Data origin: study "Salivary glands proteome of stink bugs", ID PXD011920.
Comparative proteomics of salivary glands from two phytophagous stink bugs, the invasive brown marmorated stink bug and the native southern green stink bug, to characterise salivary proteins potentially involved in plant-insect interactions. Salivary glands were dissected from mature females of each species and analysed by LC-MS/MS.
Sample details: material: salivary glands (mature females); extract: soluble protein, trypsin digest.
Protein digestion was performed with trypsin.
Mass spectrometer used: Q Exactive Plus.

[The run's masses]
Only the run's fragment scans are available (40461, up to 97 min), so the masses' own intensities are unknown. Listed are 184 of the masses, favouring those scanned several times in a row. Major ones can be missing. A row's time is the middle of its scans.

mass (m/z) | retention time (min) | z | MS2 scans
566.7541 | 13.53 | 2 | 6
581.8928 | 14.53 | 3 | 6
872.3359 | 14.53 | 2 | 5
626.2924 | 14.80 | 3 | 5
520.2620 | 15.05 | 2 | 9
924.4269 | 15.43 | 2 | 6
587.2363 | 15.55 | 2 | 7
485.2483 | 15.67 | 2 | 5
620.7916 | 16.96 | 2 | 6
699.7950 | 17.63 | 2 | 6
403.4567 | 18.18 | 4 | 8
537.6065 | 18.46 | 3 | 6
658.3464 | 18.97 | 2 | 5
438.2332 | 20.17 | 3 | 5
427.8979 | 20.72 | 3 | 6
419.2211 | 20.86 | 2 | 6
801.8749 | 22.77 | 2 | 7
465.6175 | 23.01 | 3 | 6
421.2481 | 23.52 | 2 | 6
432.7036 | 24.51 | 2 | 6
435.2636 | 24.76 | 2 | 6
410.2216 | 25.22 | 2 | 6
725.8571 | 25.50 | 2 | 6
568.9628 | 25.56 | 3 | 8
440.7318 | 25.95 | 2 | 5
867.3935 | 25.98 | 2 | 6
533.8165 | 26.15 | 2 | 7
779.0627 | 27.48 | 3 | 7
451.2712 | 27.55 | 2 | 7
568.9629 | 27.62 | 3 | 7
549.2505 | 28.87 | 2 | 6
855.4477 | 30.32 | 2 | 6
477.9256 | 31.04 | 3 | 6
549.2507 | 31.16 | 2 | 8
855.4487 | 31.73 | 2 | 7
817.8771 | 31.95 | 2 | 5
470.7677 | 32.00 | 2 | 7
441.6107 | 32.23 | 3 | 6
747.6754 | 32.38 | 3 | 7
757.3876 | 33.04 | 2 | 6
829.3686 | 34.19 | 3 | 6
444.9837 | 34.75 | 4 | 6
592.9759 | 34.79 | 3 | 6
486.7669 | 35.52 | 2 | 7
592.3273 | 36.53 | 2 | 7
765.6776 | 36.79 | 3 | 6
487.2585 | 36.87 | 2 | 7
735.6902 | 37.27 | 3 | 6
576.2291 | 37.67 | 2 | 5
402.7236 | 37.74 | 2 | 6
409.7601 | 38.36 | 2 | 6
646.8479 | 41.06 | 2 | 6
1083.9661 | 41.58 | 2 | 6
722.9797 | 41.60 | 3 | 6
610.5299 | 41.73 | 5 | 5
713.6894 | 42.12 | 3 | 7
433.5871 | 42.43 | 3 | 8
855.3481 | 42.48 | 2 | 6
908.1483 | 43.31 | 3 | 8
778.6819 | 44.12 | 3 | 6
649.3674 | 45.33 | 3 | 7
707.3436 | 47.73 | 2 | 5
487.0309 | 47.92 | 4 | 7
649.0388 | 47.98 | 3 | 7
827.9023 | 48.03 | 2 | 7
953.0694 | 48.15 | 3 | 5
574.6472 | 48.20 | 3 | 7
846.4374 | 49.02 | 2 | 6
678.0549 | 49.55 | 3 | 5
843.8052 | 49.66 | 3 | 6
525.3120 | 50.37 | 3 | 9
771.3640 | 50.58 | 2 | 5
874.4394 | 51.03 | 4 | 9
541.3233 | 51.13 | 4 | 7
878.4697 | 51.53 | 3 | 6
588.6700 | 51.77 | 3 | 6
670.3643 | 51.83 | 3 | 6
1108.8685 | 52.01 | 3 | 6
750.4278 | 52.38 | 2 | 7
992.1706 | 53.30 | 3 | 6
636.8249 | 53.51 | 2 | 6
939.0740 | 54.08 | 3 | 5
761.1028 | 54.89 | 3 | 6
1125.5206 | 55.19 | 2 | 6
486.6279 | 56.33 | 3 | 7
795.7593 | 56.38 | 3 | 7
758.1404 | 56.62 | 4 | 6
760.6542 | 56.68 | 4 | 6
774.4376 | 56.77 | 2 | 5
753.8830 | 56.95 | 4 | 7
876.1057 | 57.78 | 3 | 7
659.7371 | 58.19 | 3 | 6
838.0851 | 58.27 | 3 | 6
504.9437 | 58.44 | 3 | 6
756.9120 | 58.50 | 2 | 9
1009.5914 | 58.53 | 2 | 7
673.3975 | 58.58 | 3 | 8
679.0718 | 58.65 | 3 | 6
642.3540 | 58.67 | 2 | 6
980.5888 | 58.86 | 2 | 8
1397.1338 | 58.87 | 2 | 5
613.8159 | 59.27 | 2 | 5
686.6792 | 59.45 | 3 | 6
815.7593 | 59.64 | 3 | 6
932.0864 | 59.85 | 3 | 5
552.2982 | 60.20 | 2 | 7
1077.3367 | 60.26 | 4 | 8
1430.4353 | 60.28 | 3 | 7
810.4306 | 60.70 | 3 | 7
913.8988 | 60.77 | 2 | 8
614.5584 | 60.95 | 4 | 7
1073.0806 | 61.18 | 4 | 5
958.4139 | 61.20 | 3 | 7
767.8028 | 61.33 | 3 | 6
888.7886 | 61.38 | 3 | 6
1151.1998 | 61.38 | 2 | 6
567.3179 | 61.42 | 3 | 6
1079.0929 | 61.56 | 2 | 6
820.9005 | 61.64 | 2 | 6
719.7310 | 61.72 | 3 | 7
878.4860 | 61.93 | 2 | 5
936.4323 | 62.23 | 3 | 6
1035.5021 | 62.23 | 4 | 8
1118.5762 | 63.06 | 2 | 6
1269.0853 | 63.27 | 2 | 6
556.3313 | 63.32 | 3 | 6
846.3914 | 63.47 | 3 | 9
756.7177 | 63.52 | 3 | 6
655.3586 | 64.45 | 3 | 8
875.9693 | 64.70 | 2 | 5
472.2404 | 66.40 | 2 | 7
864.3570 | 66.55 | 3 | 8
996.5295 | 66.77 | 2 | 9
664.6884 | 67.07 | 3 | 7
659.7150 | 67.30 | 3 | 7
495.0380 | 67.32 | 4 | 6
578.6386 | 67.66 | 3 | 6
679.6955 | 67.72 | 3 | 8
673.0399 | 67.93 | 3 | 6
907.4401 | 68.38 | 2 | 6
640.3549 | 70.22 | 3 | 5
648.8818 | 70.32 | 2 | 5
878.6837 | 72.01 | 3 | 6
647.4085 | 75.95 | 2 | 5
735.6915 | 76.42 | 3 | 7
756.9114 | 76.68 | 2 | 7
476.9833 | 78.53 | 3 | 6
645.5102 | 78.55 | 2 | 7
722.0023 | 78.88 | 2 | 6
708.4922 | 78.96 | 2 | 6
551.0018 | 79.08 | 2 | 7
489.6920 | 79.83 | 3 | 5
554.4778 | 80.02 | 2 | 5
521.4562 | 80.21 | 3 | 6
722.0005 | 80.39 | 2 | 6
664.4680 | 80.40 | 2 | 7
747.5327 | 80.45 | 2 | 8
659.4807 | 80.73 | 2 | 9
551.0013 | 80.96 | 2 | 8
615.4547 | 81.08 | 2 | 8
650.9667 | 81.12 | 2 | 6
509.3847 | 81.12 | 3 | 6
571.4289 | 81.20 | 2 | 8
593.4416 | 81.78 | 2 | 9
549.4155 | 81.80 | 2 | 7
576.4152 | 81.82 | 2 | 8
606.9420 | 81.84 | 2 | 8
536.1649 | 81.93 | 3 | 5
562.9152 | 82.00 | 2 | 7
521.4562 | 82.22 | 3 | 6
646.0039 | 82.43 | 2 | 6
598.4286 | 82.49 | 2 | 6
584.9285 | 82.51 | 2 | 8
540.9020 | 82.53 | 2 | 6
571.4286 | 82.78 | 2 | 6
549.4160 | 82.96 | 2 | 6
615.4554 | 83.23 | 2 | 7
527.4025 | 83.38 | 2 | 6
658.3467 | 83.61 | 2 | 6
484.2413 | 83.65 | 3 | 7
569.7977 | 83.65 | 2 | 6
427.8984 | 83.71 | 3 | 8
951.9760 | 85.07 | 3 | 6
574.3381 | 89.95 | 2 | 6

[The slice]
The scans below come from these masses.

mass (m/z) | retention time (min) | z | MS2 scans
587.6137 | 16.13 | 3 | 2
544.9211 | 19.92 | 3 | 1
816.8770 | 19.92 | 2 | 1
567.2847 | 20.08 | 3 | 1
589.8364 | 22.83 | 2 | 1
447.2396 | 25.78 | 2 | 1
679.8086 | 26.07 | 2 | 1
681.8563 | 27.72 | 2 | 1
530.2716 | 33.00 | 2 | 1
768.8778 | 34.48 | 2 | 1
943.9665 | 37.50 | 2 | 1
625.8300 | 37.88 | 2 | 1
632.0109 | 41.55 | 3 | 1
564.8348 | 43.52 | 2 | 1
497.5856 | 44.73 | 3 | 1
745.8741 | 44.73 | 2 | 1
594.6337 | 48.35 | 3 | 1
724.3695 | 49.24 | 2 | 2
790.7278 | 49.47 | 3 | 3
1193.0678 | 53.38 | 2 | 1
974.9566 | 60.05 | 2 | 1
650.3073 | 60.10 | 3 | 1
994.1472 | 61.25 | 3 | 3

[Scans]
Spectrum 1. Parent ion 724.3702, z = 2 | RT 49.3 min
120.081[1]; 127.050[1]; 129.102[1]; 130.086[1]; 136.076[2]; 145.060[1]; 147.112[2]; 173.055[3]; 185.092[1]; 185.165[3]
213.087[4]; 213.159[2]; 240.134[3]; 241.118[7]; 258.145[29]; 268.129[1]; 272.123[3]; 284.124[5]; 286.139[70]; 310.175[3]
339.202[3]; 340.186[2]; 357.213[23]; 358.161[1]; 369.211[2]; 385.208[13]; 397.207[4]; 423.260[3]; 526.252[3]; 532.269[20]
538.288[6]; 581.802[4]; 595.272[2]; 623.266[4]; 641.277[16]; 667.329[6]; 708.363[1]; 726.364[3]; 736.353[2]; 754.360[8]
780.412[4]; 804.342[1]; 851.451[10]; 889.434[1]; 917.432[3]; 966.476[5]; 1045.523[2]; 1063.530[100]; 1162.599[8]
Call: N(+0.98)GIVPDAIEDIYK
Certainty: 0.98
Explained peaks:
* 129.102 = y_1-H2O
* 130.086 = y_1-NH3
* 136.076 = imm Y
* 145.060 = a_2
* 147.112 = y_1
* 173.055 = b_2
* 185.092 = PD-CO internal
* 185.165 = IV-CO internal
* 213.087 = PD internal
* 213.159 = IV internal
* 258.145 = a_3
* 268.129 = b_3-H2O
* 284.124 = PDA internal
* 286.139 = b_3
* 310.175 = y_2
* 357.213 = a_4
* 358.161 = IED internal
* 385.208 = b_4
* 397.207 = PDAI internal
* 423.260 = y_3
* 526.252 = PDAIE internal
* 532.269 = y_9++
* 538.288 = y_4
* 581.802 = y_10++
* 641.277 = PDAIED internal
* 667.329 = y_5
* 780.412 = y_6
* 851.451 = y_7
* 966.476 = y_8
* 1045.523 = y_9-H2O
* 1063.530 = y_9
* 1162.599 = y_10

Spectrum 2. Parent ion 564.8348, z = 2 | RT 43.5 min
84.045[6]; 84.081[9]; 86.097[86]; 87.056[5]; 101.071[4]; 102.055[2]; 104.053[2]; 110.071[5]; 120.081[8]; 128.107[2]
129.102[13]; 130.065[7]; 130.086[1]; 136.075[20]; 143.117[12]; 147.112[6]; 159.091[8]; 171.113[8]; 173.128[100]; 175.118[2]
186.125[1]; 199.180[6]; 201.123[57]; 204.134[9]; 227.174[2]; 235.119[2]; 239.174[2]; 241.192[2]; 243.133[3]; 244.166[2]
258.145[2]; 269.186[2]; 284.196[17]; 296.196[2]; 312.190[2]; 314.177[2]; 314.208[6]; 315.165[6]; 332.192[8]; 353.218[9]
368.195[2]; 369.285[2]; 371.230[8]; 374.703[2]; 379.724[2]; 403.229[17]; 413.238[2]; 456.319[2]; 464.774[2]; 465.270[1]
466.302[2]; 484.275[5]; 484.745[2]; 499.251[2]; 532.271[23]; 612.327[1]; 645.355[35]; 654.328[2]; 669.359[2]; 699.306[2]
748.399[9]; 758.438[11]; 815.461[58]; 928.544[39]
Call: SILGLIEAQGK
Certainty: 0.99
Explained peaks:
* 84.045 = imm E-H2O
* 84.081 = imm K-NH3
* 86.097 = imm L/I
* 101.071 = imm Q
* 102.055 = imm E
* 129.102 = y_1-H2O
* 130.086 = y_1-NH3
* 143.117 = LG-CO internal
* 147.112 = y_1
* 171.113 = LG internal
* 173.128 = a_2
* 186.125 = y_2-H2O
* 199.180 = IL-CO internal
* 201.123 = b_2
* 204.134 = y_2
* 227.174 = IL internal
* 243.133 = IE internal
* 284.196 = ILG internal
* 296.196 = b_3-H2O
* 314.177 = y_6-H2O++
* 314.208 = b_3
* 315.165 = y_3-NH3
* 332.192 = y_3
* 353.218 = b_4-H2O
* 371.230 = b_4
* 379.724 = y_7++
* 403.229 = y_4
* 413.238 = GLIE internal
* 464.774 = y_9++
* 466.302 = b_5-H2O
* 532.271 = y_5
* 645.355 = y_6
* 758.438 = y_7
* 815.461 = y_8
* 928.544 = y_9

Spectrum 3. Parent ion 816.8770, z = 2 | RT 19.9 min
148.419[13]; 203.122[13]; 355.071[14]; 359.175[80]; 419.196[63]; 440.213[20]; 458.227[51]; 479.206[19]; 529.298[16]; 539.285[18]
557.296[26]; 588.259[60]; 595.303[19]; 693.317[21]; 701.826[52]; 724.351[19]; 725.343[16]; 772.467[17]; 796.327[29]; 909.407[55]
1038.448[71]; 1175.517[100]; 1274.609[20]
Call: MVQVHELSTEGC(+57.02)SR
Certainty: 0.99
Explained peaks:
* 203.122 = a_2
* 359.175 = b_3
* 479.206 = y_4
* 588.259 = y_10++
* 595.303 = b_5
* 693.317 = y_12-NH3++
* 701.826 = y_12++
* 724.351 = b_6
* 796.327 = y_7
* 909.407 = y_8
* 1038.448 = y_9
* 1175.517 = y_10

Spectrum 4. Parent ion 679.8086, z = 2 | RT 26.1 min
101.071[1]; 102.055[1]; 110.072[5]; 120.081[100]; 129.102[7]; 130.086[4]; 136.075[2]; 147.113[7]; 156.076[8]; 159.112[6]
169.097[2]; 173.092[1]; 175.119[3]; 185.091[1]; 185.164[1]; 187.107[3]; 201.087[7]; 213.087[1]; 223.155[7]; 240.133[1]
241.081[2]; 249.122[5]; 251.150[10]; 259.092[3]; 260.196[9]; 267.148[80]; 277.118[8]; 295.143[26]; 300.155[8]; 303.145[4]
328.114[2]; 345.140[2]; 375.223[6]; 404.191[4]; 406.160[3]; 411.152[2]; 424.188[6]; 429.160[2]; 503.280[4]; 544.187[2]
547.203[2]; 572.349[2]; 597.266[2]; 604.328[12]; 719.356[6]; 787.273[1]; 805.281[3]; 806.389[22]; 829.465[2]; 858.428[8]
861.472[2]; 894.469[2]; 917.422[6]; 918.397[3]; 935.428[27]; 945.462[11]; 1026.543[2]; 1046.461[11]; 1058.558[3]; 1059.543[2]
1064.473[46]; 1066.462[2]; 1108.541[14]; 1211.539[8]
Call: FFEESDTQDLK
Certainty: 0.99
Explained peaks:
* 101.071 = imm Q
* 102.055 = imm E
* 120.081 = imm F
* 129.102 = y_1-H2O
* 130.086 = y_1-NH3
* 147.113 = y_1
* 241.081 = EE-H2O internal
* 249.122 = FE-CO internal
* 259.092 = EE internal
* 260.196 = y_2
* 267.148 = a_2
* 277.118 = FE internal
* 295.143 = b_2
* 345.140 = DTQ internal
* 375.223 = y_3
* 406.160 = FEE internal
* 424.188 = b_3
* 503.280 = y_4
* 597.266 = y_10-H2O++
* 604.328 = y_5
* 719.356 = y_6
* 806.389 = y_7
* 917.422 = y_8-H2O
* 918.397 = y_8-NH3
* 935.428 = y_8
* 1046.461 = y_9-H2O
* 1064.473 = y_9
* 1211.539 = y_10

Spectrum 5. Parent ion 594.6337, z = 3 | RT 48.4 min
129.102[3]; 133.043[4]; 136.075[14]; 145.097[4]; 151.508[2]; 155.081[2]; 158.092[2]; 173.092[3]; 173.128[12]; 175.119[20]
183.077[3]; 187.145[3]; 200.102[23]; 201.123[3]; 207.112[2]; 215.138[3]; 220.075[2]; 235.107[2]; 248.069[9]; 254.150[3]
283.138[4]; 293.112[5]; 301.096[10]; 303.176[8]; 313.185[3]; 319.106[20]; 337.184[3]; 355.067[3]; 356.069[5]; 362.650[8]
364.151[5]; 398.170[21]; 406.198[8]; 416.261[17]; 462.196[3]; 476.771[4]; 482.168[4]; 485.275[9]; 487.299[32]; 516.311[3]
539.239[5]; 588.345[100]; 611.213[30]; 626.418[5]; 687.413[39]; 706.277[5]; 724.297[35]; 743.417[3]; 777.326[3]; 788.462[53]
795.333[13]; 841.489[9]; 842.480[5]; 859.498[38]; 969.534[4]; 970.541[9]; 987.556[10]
Call: C(+57.02)SAYEIAQATVTALQR
Certainty: 0.99
Explained peaks:
* 133.043 = a_1
* 136.075 = imm Y
* 145.097 = AT-CO internal
* 155.081 = AT-H2O internal
* 158.092 = y_1-NH3
* 173.092 = AT internal
* 173.128 = TV-CO internal
* 175.119 = y_1
* 200.102 = AQ internal
* 201.123 = TV internal
* 207.112 = AY-CO internal
* 220.075 = a_2
* 235.107 = AY internal
* 248.069 = b_2
* 293.112 = YE internal
* 301.096 = b_3-H2O
* 303.176 = y_2
* 313.185 = IAQ internal
* 319.106 = b_3
* 364.151 = AYE internal
* 406.198 = YEI internal
* 416.261 = y_3
* 482.168 = b_4
* 485.275 = y_9-H2O++
* 487.299 = y_4
* 588.345 = y_5
* 611.213 = b_5
* 687.413 = y_6
* 724.297 = b_6
* 777.326 = b_7-H2O
* 788.462 = y_7
* 795.333 = b_7
* 841.489 = y_8-H2O
* 842.480 = y_8-NH3
* 859.498 = y_8
* 987.556 = y_9

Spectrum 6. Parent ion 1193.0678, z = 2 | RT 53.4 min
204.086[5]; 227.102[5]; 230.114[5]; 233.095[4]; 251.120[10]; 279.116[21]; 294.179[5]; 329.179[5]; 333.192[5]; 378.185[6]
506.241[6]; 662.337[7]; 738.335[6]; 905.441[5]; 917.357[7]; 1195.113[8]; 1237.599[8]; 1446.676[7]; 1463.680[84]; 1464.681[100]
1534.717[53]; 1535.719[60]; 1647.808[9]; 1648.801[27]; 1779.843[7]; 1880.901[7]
Call: FMVQTMIAPEGEFNQDTLWK
Certainty: 0.90
Explained peaks:
* 227.102 = PE internal
* 230.114 = QT internal
* 233.095 = TM internal
* 251.120 = a_2
* 279.116 = b_2
* 333.192 = y_2
* 378.185 = b_3
* 506.241 = b_4
* 738.335 = b_6
* 1237.599 = y_10
* 1463.680 = y_12
* 1464.681 = y_12 M+1
* 1534.717 = y_13
* 1535.719 = y_13 M+1
* 1647.808 = y_14

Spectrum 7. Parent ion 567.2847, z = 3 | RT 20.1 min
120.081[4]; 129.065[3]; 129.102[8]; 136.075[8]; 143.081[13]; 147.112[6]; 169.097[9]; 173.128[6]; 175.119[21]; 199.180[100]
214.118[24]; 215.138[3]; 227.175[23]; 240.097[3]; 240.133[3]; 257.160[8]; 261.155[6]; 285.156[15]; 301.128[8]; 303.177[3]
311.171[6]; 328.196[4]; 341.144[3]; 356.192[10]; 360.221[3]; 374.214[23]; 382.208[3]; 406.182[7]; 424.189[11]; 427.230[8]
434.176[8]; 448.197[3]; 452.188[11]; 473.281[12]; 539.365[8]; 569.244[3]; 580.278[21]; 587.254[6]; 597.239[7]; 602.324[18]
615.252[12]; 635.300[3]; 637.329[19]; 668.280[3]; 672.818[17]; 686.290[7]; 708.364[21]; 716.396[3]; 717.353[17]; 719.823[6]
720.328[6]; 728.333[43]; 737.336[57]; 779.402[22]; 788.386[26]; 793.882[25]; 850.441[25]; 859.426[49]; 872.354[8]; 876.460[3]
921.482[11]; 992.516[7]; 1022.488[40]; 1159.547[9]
Call: LIEGQHYAADEVAQR
Certainty: 0.99
Explained peaks:
* 136.075 = imm Y
* 143.081 = AA internal
* 175.119 = y_1
* 199.180 = a_2
* 227.175 = b_2
* 301.128 = HY internal
* 303.177 = y_2
* 374.214 = y_3
* 452.188 = EGQH internal
* 473.281 = y_4
* 580.278 = y_10++
* 602.324 = y_5
* 635.300 = y_11-H2O++
* 672.818 = y_12++
* 717.353 = y_6
* 728.333 = y_13-H2O++
* 737.336 = y_13++
* 788.386 = y_7
* 793.882 = y_14++
* 859.426 = y_8
* 1022.488 = y_9
* 1159.547 = y_10

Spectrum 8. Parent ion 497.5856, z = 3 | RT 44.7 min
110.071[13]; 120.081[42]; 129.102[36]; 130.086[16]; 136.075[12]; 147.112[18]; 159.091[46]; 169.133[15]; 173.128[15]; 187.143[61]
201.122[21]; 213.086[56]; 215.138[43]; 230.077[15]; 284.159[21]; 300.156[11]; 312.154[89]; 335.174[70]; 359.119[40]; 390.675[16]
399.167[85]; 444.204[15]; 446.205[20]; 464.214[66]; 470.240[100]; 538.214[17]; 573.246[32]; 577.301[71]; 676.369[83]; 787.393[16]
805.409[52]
Call: TLNDELEVIEGMK
Certainty: 0.99
Explained peaks:
* 129.102 = y_1-H2O
* 130.086 = y_1-NH3
* 147.112 = y_1
* 187.143 = a_2
* 215.138 = b_2
* 230.077 = ND internal
* 300.156 = IEG internal
* 312.154 = b_3-NH3
* 335.174 = y_3
* 359.119 = NDE internal
* 444.204 = b_4
* 446.205 = y_4-H2O
* 464.214 = y_4
* 573.246 = b_5
* 577.301 = y_5
* 676.369 = y_6
* 787.393 = y_7-H2O
* 805.409 = y_7

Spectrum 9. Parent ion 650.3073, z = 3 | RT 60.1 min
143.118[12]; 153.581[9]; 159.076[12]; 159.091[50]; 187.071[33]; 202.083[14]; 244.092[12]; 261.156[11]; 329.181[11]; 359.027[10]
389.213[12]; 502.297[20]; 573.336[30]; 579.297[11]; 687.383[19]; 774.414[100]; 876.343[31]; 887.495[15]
Call: GEGLDSAMDWLSNALQNK
Certainty: 0.99
Explained peaks:
* 159.076 = a_2
* 159.091 = imm W
* 187.071 = b_2
* 202.083 = SN internal
* 244.092 = b_3
* 261.156 = y_2
* 389.213 = y_3
* 502.297 = y_4
* 573.336 = y_5
* 687.383 = y_6
* 774.414 = y_7
* 876.343 = b_9
* 887.495 = y_8

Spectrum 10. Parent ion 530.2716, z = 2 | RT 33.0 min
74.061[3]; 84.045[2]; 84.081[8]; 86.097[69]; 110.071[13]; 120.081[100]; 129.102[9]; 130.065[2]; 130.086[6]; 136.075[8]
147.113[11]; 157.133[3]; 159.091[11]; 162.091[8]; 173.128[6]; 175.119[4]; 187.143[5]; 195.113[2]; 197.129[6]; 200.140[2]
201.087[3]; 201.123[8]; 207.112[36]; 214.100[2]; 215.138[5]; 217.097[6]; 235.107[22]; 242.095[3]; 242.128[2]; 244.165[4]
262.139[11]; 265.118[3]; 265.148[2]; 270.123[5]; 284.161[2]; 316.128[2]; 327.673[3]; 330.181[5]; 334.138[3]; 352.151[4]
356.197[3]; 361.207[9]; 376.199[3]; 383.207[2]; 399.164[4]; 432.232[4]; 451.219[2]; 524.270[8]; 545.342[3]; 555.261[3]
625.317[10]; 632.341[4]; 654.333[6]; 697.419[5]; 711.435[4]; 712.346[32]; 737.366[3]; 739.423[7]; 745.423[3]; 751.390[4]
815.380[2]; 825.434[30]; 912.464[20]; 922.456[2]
Call: FSLSTYVDK
Certainty: 0.99
Explained peaks:
* 74.061 = imm T
* 84.081 = imm K-NH3
* 86.097 = imm L/I
* 120.081 = imm F
* 129.102 = y_1-H2O
* 130.086 = y_1-NH3
* 136.075 = imm Y
* 147.113 = y_1
* 173.128 = SL-CO internal
* 201.123 = SL internal
* 207.112 = a_2
* 217.097 = b_2-H2O
* 235.107 = b_2
* 262.139 = y_2
* 265.118 = TY internal
* 330.181 = b_3-H2O
* 334.138 = STY-H2O internal
* 352.151 = STY internal
* 361.207 = y_3
* 451.219 = STYV internal
* 524.270 = y_4
* 625.317 = y_5
* 712.346 = y_6
* 825.434 = y_7
* 912.464 = y_8

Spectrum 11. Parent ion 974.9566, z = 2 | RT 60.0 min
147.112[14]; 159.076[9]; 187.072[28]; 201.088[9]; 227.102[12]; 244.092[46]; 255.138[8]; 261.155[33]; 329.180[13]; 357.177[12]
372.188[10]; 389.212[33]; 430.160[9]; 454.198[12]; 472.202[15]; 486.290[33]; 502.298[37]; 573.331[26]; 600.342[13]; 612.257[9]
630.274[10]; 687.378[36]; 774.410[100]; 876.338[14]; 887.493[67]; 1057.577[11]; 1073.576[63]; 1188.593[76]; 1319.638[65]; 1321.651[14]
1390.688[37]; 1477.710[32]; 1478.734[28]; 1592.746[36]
The same neutral mass as scan 9, at another charge and at about the same time. Shared peaks include scan 9's b_9, y_2, y_3, y_4, y_5, y_6, y_7 and y_8.
Call: GEGLDSAMDWLSNALQNK
Certainty: 0.99
Explained peaks:
* 147.112 = y_1
* 159.076 = a_2
* 187.072 = b_2
* 244.092 = b_3
* 261.155 = y_2
* 329.180 = a_4
* 357.177 = b_4
* 372.188 = y_3-NH3
* 389.212 = y_3
* 454.198 = b_5-H2O
* 472.202 = b_5
* 502.298 = y_4
* 573.331 = y_5
* 612.257 = b_7-H2O
* 630.274 = b_7
* 687.378 = y_6
* 774.410 = y_7
* 876.338 = b_9
* 887.493 = y_8
* 1073.576 = y_9
* 1188.593 = y_10
* 1319.638 = y_11
* 1390.688 = y_12
* 1477.710 = y_13
* 1592.746 = y_14

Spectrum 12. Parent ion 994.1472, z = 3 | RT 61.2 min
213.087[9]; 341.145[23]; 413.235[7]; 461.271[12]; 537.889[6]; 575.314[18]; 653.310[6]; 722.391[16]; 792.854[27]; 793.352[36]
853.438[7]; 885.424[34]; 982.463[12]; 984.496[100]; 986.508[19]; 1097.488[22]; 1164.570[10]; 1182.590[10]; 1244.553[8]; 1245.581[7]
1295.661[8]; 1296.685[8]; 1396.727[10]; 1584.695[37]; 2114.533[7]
Call: no reliable match

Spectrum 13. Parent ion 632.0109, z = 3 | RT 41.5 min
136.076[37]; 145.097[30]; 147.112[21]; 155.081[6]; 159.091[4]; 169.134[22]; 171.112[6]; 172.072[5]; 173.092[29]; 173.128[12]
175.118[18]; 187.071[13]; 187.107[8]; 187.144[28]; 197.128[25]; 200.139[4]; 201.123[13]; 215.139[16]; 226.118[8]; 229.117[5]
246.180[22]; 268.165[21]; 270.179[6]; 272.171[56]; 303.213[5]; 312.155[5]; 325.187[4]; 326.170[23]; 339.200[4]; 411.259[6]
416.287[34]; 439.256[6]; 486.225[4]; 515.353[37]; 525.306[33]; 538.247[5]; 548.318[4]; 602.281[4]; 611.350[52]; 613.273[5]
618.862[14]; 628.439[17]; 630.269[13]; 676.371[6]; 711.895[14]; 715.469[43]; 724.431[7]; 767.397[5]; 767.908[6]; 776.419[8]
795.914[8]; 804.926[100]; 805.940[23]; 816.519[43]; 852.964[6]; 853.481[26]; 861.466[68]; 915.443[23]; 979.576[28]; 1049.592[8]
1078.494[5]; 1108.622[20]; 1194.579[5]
Call: ATLGEADKEYTSIVGLVK
Certainty: 0.99
Explained peaks:
* 136.076 = imm Y
* 145.097 = a_2
* 147.112 = y_1
* 155.081 = b_2-H2O
* 171.112 = LG internal
* 173.092 = b_2
* 173.128 = SI-CO internal
* 187.071 = GE internal
* 187.144 = TL-CO internal
* 197.128 = TL-H2O internal
* 201.123 = SI internal
* 215.139 = TL internal
* 246.180 = y_2
* 268.165 = b_3-H2O
* 270.179 = IVG internal
* 325.187 = b_4-H2O
* 416.287 = y_4
* 515.353 = y_5
* 618.862 = y_11++
* 628.439 = y_6
* 676.371 = y_12++
* 711.895 = y_13++
* 715.469 = y_7
* 767.908 = y_14-NH3++
* 776.419 = y_14++
* 795.914 = y_15-H2O++
* 804.926 = y_15++
* 816.519 = y_8
* 852.964 = y_16-NH3++
* 861.466 = y_16++
* 915.443 = b_9
* 979.576 = y_9
* 1078.494 = b_10
* 1108.622 = y_10

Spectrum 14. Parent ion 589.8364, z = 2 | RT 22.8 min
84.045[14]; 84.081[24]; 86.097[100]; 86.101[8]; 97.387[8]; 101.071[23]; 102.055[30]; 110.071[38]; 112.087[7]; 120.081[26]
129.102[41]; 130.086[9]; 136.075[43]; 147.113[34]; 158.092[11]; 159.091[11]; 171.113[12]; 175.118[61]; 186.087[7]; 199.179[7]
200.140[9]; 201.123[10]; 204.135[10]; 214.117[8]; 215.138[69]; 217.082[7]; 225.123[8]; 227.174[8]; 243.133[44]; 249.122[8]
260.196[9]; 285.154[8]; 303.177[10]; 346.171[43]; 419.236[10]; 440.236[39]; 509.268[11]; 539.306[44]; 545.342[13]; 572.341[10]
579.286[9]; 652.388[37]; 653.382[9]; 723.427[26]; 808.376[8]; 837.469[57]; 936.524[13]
Call: ELVNAIVHQR
Certainty: 0.99
Explained peaks:
* 84.045 = imm E-H2O
* 86.097 = imm L/I
* 101.071 = imm Q
* 102.055 = a_1
* 110.071 = imm H
* 112.087 = imm R-NH3
* 158.092 = y_1-NH3
* 175.118 = y_1
* 186.087 = NA internal
* 214.117 = VN internal
* 215.138 = a_2
* 225.123 = b_2-H2O
* 243.133 = b_2
* 285.154 = VNA internal
* 303.177 = y_2
* 419.236 = y_7++
* 440.236 = y_3
* 509.268 = b_5-H2O
* 539.306 = y_4
* 652.388 = y_5
* 723.427 = y_6
* 837.469 = y_7
* 936.524 = y_8

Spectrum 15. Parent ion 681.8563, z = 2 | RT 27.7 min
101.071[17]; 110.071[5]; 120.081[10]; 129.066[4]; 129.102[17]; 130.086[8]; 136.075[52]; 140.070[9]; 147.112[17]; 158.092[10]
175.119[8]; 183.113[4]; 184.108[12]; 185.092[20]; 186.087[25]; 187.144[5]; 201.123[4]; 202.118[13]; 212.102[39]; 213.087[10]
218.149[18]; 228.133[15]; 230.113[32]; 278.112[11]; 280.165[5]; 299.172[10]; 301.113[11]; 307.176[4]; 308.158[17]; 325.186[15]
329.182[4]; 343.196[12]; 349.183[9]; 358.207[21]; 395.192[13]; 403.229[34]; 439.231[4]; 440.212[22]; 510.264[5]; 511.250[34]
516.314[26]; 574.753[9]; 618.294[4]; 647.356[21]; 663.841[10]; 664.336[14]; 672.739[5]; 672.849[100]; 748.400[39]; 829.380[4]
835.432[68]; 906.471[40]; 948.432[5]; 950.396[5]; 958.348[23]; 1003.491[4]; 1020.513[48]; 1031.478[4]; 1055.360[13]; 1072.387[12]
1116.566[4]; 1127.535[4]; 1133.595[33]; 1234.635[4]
Call: QTLNAATM(+15.99)LGQAK
Certainty: 0.99
Explained peaks:
* 101.071 = a_1
* 129.102 = y_1-H2O
* 130.086 = y_1-NH3
* 147.112 = y_1
* 158.092 = NA-CO internal
* 186.087 = NA internal
* 201.123 = y_2-NH3
* 202.118 = a_2
* 212.102 = b_2-H2O
* 213.087 = b_2-NH3
* 218.149 = y_2
* 228.133 = LN internal
* 230.113 = b_2
* 299.172 = LNA internal
* 325.186 = b_3-H2O
* 329.182 = y_3-NH3
* 343.196 = b_3
* 403.229 = y_4
* 439.231 = b_4-H2O
* 440.212 = b_4-NH3
* 510.264 = b_5-H2O
* 511.250 = b_5-NH3
* 516.314 = y_5
* 672.849 = precursor-H2O++
* 829.380 = b_8-H2O
* 835.432 = y_8
* 906.471 = y_9
* 1003.491 = y_10-NH3
* 1020.513 = y_10
* 1116.566 = y_11-NH3
* 1133.595 = y_11
* 1234.635 = y_12

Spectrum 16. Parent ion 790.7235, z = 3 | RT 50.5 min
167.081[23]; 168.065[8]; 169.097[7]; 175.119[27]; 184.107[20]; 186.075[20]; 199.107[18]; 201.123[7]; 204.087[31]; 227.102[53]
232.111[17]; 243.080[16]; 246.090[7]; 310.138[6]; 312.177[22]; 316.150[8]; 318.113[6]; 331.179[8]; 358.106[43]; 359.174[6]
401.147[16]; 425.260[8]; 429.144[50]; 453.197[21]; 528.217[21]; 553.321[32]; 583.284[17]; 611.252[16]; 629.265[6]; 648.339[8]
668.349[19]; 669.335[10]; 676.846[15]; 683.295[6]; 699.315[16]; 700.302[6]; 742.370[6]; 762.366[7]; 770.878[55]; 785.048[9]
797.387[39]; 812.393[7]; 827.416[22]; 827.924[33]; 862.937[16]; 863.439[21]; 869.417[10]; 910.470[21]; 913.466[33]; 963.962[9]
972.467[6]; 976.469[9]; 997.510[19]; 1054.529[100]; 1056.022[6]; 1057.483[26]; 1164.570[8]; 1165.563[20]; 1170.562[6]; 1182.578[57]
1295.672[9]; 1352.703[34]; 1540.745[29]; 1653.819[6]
Call: QMDAVTAIGMGLQGSLEDQLHR
Certainty: 0.99
Explained peaks:
* 175.119 = y_1
* 201.123 = VT internal
* 232.111 = a_2
* 243.080 = b_2-NH3
* 246.090 = GMG internal
* 312.177 = y_2
* 318.113 = MDA internal
* 358.106 = b_3-NH3
* 359.174 = IGMG internal
* 425.260 = y_3
* 429.144 = b_4-NH3
* 528.217 = b_5-NH3
* 553.321 = y_4
* 583.284 = y_10-NH3++
* 629.265 = b_6-NH3
* 648.339 = y_11++
* 668.349 = y_5
* 676.846 = y_12++
* 699.315 = b_7-H2O
* 700.302 = b_7-NH3
* 742.370 = y_13++
* 762.366 = y_14-NH3++
* 770.878 = y_14++
* 785.048 = precursor-NH3+++
* 797.387 = y_6
* 812.393 = b_8-H2O
* 827.416 = y_15++
* 827.924 = y_15++ M+1
* 862.937 = y_16++
* 863.439 = y_16++ M+1
* 869.417 = b_9-H2O
* 910.470 = y_7
* 913.466 = y_17++
* 997.510 = y_8
* 1054.529 = y_9
* 1056.022 = y_20++
* 1057.483 = b_11-H2O
* 1164.570 = y_10-H2O
* 1165.563 = y_10-NH3
* 1170.562 = b_12-H2O
* 1182.578 = y_10
* 1295.672 = y_11
* 1352.703 = y_12
* 1540.745 = y_14
* 1653.819 = y_15

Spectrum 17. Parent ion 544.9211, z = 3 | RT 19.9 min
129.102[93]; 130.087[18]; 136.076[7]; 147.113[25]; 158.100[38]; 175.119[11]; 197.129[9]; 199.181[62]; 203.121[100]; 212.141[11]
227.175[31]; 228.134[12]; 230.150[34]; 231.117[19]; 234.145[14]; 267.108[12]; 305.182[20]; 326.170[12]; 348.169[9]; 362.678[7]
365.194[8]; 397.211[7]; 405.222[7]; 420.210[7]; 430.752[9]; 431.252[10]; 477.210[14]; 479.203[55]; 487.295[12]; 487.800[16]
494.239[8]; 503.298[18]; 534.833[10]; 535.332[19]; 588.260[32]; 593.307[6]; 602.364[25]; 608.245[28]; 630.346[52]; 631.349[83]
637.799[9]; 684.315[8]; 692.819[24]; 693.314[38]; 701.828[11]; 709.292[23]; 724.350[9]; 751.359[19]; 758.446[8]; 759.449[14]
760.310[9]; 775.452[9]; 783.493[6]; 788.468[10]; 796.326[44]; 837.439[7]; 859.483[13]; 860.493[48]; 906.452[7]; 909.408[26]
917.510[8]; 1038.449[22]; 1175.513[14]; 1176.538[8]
Same neutral mass as scan 3, at another charge and at about the same time. The peaks in common include that scan's b_6, y_4, y_7, y_8, y_9, y_10, y_10++ and y_12++.
Call: MVQVHELSTEGC(+57.02)SR
Certainty: 0.99
Explained peaks:
* 175.119 = y_1
* 203.121 = a_2
* 231.117 = b_2
* 362.678 = b_6++
* 365.194 = QVH internal
* 479.203 = y_4
* 494.239 = QVHE internal
* 588.260 = y_10++
* 608.245 = y_5
* 637.799 = y_11++
* 692.819 = y_12-H2O++
* 693.314 = y_12-NH3++
* 701.828 = y_12++
* 709.292 = y_6
* 724.350 = b_6
* 751.359 = y_13++
* 796.326 = y_7
* 837.439 = b_7
* 906.452 = b_8-H2O
* 909.408 = y_8
* 1038.449 = y_9
* 1175.513 = y_10

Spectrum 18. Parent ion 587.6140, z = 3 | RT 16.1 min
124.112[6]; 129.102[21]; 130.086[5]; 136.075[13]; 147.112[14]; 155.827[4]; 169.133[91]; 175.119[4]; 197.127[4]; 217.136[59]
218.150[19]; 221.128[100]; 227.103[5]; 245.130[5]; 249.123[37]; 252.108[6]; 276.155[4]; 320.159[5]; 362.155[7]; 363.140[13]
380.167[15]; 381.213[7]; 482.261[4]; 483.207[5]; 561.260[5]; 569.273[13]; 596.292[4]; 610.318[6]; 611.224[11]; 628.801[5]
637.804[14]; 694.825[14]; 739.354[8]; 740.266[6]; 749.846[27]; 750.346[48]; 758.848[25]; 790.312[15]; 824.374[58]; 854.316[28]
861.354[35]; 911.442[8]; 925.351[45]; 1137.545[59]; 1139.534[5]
Call: LMQNHPETAEQTYAK
Certainty: 0.99
Explained peaks:
* 129.102 = y_1-H2O
* 130.086 = y_1-NH3
* 136.075 = imm Y
* 147.112 = y_1
* 217.136 = a_2
* 218.150 = y_2
* 227.103 = PE internal
* 245.130 = b_2
* 252.108 = NH internal
* 380.167 = QNH internal
* 381.213 = y_3
* 482.261 = y_4
* 569.273 = y_10++
* 610.318 = y_5
* 628.801 = y_11-H2O++
* 637.804 = y_11++
* 694.825 = y_12++
* 739.354 = y_6
* 749.846 = y_13-H2O++
* 750.346 = y_13-NH3++
* 758.848 = y_13++
* 824.374 = y_14++
* 911.442 = y_8
* 1137.545 = y_10

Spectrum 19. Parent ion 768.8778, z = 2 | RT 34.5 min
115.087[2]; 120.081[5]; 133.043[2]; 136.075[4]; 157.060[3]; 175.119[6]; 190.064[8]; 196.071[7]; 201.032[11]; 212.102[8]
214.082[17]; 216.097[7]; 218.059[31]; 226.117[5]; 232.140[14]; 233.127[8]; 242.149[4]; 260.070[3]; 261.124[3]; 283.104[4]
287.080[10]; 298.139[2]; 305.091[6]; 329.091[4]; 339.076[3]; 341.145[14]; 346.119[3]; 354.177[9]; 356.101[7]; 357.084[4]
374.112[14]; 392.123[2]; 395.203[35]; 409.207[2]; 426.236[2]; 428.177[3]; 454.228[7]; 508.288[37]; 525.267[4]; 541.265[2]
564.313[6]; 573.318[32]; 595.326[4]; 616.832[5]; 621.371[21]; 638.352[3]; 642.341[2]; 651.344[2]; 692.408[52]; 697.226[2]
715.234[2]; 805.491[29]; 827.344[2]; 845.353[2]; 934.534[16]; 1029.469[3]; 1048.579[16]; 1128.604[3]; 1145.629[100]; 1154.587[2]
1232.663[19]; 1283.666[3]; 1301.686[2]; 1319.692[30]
Call: not identified

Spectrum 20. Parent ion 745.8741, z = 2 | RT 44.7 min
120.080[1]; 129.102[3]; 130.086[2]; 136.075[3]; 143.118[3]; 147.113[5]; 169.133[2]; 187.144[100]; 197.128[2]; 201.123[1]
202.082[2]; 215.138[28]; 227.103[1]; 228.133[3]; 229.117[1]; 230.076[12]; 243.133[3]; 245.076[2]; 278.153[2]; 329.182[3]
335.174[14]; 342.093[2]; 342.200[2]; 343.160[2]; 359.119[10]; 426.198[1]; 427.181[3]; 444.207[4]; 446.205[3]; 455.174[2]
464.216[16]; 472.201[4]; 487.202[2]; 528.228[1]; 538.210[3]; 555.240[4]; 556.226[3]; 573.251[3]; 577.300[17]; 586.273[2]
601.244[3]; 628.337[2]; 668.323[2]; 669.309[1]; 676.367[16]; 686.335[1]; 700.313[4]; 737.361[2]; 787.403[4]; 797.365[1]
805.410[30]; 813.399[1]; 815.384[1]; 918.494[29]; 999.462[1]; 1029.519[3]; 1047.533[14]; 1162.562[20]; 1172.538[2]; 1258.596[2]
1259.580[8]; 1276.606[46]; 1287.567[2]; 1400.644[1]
The same neutral mass as scan 8, in a different charge state and at about the same time. Shared peaks include that scan's b_4, b_5, y_1, y_3, y_4, y_5, y_6 and y_7.
Call: TLNDELEVIEGMK
Certainty: 0.99
Explained peaks:
* 129.102 = y_1-H2O
* 130.086 = y_1-NH3
* 147.113 = y_1
* 187.144 = a_2
* 197.128 = b_2-H2O
* 201.123 = EV-CO internal
* 202.082 = ND-CO internal
* 215.138 = b_2
* 228.133 = LN internal
* 229.117 = EV internal
* 230.076 = ND internal
* 243.133 = EL internal
* 245.076 = DE internal
* 278.153 = y_2
* 329.182 = b_3
* 335.174 = y_3
* 342.200 = LEV internal
* 343.160 = LND internal
* 359.119 = NDE internal
* 426.198 = b_4-H2O
* 427.181 = b_4-NH3
* 444.207 = b_4
* 446.205 = y_4-H2O
* 464.216 = y_4
* 472.201 = LNDE internal
* 487.202 = DELE internal
* 555.240 = b_5-H2O
* 556.226 = b_5-NH3
* 573.251 = b_5
* 577.300 = y_5
* 668.323 = b_6-H2O
* 669.309 = b_6-NH3
* 676.367 = y_6
* 686.335 = b_6
* 737.361 = precursor-NH3++
* 787.403 = y_7-H2O
* 797.365 = b_7-H2O
* 805.410 = y_7
* 815.384 = b_7
* 918.494 = y_8
* 1029.519 = y_9-H2O
* 1047.533 = y_9
* 1162.562 = y_10
* 1258.596 = y_11-H2O
* 1259.580 = y_11-NH3
* 1276.606 = y_11

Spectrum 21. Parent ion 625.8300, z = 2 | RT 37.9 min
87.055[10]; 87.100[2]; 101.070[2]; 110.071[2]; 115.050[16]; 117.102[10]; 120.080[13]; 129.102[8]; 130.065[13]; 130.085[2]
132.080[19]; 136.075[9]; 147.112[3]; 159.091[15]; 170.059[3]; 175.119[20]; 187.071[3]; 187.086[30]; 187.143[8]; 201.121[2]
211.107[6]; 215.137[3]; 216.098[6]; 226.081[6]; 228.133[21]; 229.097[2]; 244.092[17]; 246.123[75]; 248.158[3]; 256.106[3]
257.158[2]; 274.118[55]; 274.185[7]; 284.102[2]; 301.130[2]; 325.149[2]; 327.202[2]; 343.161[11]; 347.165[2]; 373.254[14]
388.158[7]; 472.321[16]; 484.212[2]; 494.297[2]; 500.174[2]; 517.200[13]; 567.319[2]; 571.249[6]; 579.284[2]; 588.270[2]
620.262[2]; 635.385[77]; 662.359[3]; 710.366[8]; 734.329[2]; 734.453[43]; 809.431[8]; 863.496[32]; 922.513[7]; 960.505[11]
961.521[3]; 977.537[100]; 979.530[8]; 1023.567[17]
Call: SWNEVYVVVR
Certainty: 0.99
Explained peaks:
* 87.055 = imm N
* 136.075 = imm Y
* 159.091 = imm W
* 175.119 = y_1
* 216.098 = NE-CO internal
* 226.081 = NE-H2O internal
* 244.092 = NE internal
* 246.123 = a_2
* 256.106 = b_2-H2O
* 257.158 = y_2-NH3
* 274.118 = b_2
* 274.185 = y_2
* 301.130 = WN internal
* 325.149 = NEV-H2O internal
* 343.161 = NEV internal
* 373.254 = y_3
* 388.158 = b_3
* 472.321 = y_4
* 500.174 = b_4-NH3
* 517.200 = b_4
* 635.385 = y_5
* 734.453 = y_6
* 863.496 = y_7
* 960.505 = y_8-NH3
* 977.537 = y_8

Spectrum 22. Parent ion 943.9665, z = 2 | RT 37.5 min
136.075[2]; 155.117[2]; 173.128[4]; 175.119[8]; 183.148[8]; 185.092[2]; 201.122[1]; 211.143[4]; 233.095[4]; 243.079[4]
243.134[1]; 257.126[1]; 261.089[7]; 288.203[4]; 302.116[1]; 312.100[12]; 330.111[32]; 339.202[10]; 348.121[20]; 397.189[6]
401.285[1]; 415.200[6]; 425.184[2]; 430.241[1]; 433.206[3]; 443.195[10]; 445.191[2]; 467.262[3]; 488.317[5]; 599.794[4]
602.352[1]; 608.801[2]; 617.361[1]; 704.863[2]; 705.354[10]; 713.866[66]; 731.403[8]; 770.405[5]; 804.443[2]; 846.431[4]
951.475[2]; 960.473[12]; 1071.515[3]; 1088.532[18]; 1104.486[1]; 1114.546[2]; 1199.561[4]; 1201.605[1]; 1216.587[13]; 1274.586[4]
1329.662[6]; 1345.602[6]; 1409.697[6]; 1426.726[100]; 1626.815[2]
Call: EMSIPLQQNDNESLIR
Certainty: 0.99
Explained peaks:
* 173.128 = SI-CO internal
* 175.119 = y_1
* 183.148 = IP-CO internal
* 201.122 = SI internal
* 211.143 = IP internal
* 233.095 = a_2
* 243.079 = b_2-H2O
* 257.126 = QQ internal
* 261.089 = b_2
* 288.203 = y_2
* 330.111 = b_3-H2O
* 339.202 = PLQ internal
* 348.121 = b_3
* 401.285 = y_3
* 443.195 = b_4-H2O
* 467.262 = PLQQ internal
* 488.317 = y_4
* 599.794 = y_10-H2O++
* 608.801 = y_10++
* 617.361 = y_5
* 704.863 = y_12-H2O++
* 705.354 = y_12-NH3++
* 713.866 = y_12++
* 731.403 = y_6
* 770.405 = y_13++
* 846.431 = y_7
* 960.473 = y_8
* 1088.532 = y_9
* 1199.561 = y_10-NH3
* 1216.587 = y_10
* 1329.662 = y_11
* 1409.697 = y_12-NH3
* 1426.726 = y_12

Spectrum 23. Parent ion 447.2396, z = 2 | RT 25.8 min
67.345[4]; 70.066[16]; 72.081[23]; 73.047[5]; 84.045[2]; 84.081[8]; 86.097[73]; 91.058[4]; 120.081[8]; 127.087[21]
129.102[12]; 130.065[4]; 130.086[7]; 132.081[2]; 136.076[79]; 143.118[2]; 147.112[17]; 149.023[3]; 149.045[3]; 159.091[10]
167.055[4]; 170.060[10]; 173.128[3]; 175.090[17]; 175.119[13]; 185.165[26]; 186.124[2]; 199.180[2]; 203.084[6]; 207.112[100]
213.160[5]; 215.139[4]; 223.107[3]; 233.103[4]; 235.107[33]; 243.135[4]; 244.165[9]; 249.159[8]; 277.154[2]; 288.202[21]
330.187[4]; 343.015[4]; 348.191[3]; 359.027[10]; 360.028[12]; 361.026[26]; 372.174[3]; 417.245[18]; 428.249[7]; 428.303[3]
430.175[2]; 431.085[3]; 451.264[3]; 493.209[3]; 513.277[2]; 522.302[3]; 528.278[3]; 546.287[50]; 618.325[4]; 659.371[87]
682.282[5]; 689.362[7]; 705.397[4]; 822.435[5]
Call: AYLEELR
Certainty: 0.95
Explained peaks:
* 84.045 = imm E-H2O
* 86.097 = imm L/I
* 136.076 = imm Y
* 175.119 = y_1
* 207.112 = a_2
* 215.139 = LE-CO internal
* 235.107 = b_2
* 243.135 = LE internal
* 249.159 = YL-CO internal
* 277.154 = YL internal
* 288.202 = y_2
* 330.187 = y_5++
* 348.191 = b_3
* 372.174 = LEE internal
* 417.245 = y_3
* 528.278 = y_4-H2O
* 546.287 = y_4
* 659.371 = y_5
* 822.435 = y_6

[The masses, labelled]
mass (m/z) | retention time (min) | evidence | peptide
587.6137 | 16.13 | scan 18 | LMQNHPETAEQTYAK
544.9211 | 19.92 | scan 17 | MVQVHELSTEGC(+57.02)SR
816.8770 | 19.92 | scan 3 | MVQVHELSTEGC(+57.02)SR
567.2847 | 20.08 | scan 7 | LIEGQHYAADEVAQR
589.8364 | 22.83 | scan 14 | ELVNAIVHQR
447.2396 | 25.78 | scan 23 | AYLEELR
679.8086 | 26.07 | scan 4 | FFEESDTQDLK
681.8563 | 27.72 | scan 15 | QTLNAATM(+15.99)LGQAK
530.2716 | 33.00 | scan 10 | FSLSTYVDK
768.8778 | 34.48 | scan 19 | unknown
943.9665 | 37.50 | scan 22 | EMSIPLQQNDNESLIR
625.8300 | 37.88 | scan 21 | SWNEVYVVVR
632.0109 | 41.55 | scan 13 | ATLGEADKEYTSIVGLVK
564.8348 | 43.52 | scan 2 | SILGLIEAQGK
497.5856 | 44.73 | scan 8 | TLNDELEVIEGMK
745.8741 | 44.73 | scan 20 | TLNDELEVIEGMK
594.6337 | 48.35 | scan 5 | C(+57.02)SAYEIAQATVTALQR
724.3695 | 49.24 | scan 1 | N(+0.98)GIVPDAIEDIYK
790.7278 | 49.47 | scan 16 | QMDAVTAIGMGLQGSLEDQLHR
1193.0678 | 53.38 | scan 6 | FMVQTMIAPEGEFNQDTLWK
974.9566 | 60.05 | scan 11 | GEGLDSAMDWLSNALQNK
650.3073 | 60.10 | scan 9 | GEGLDSAMDWLSNALQNK
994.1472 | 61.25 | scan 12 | unknown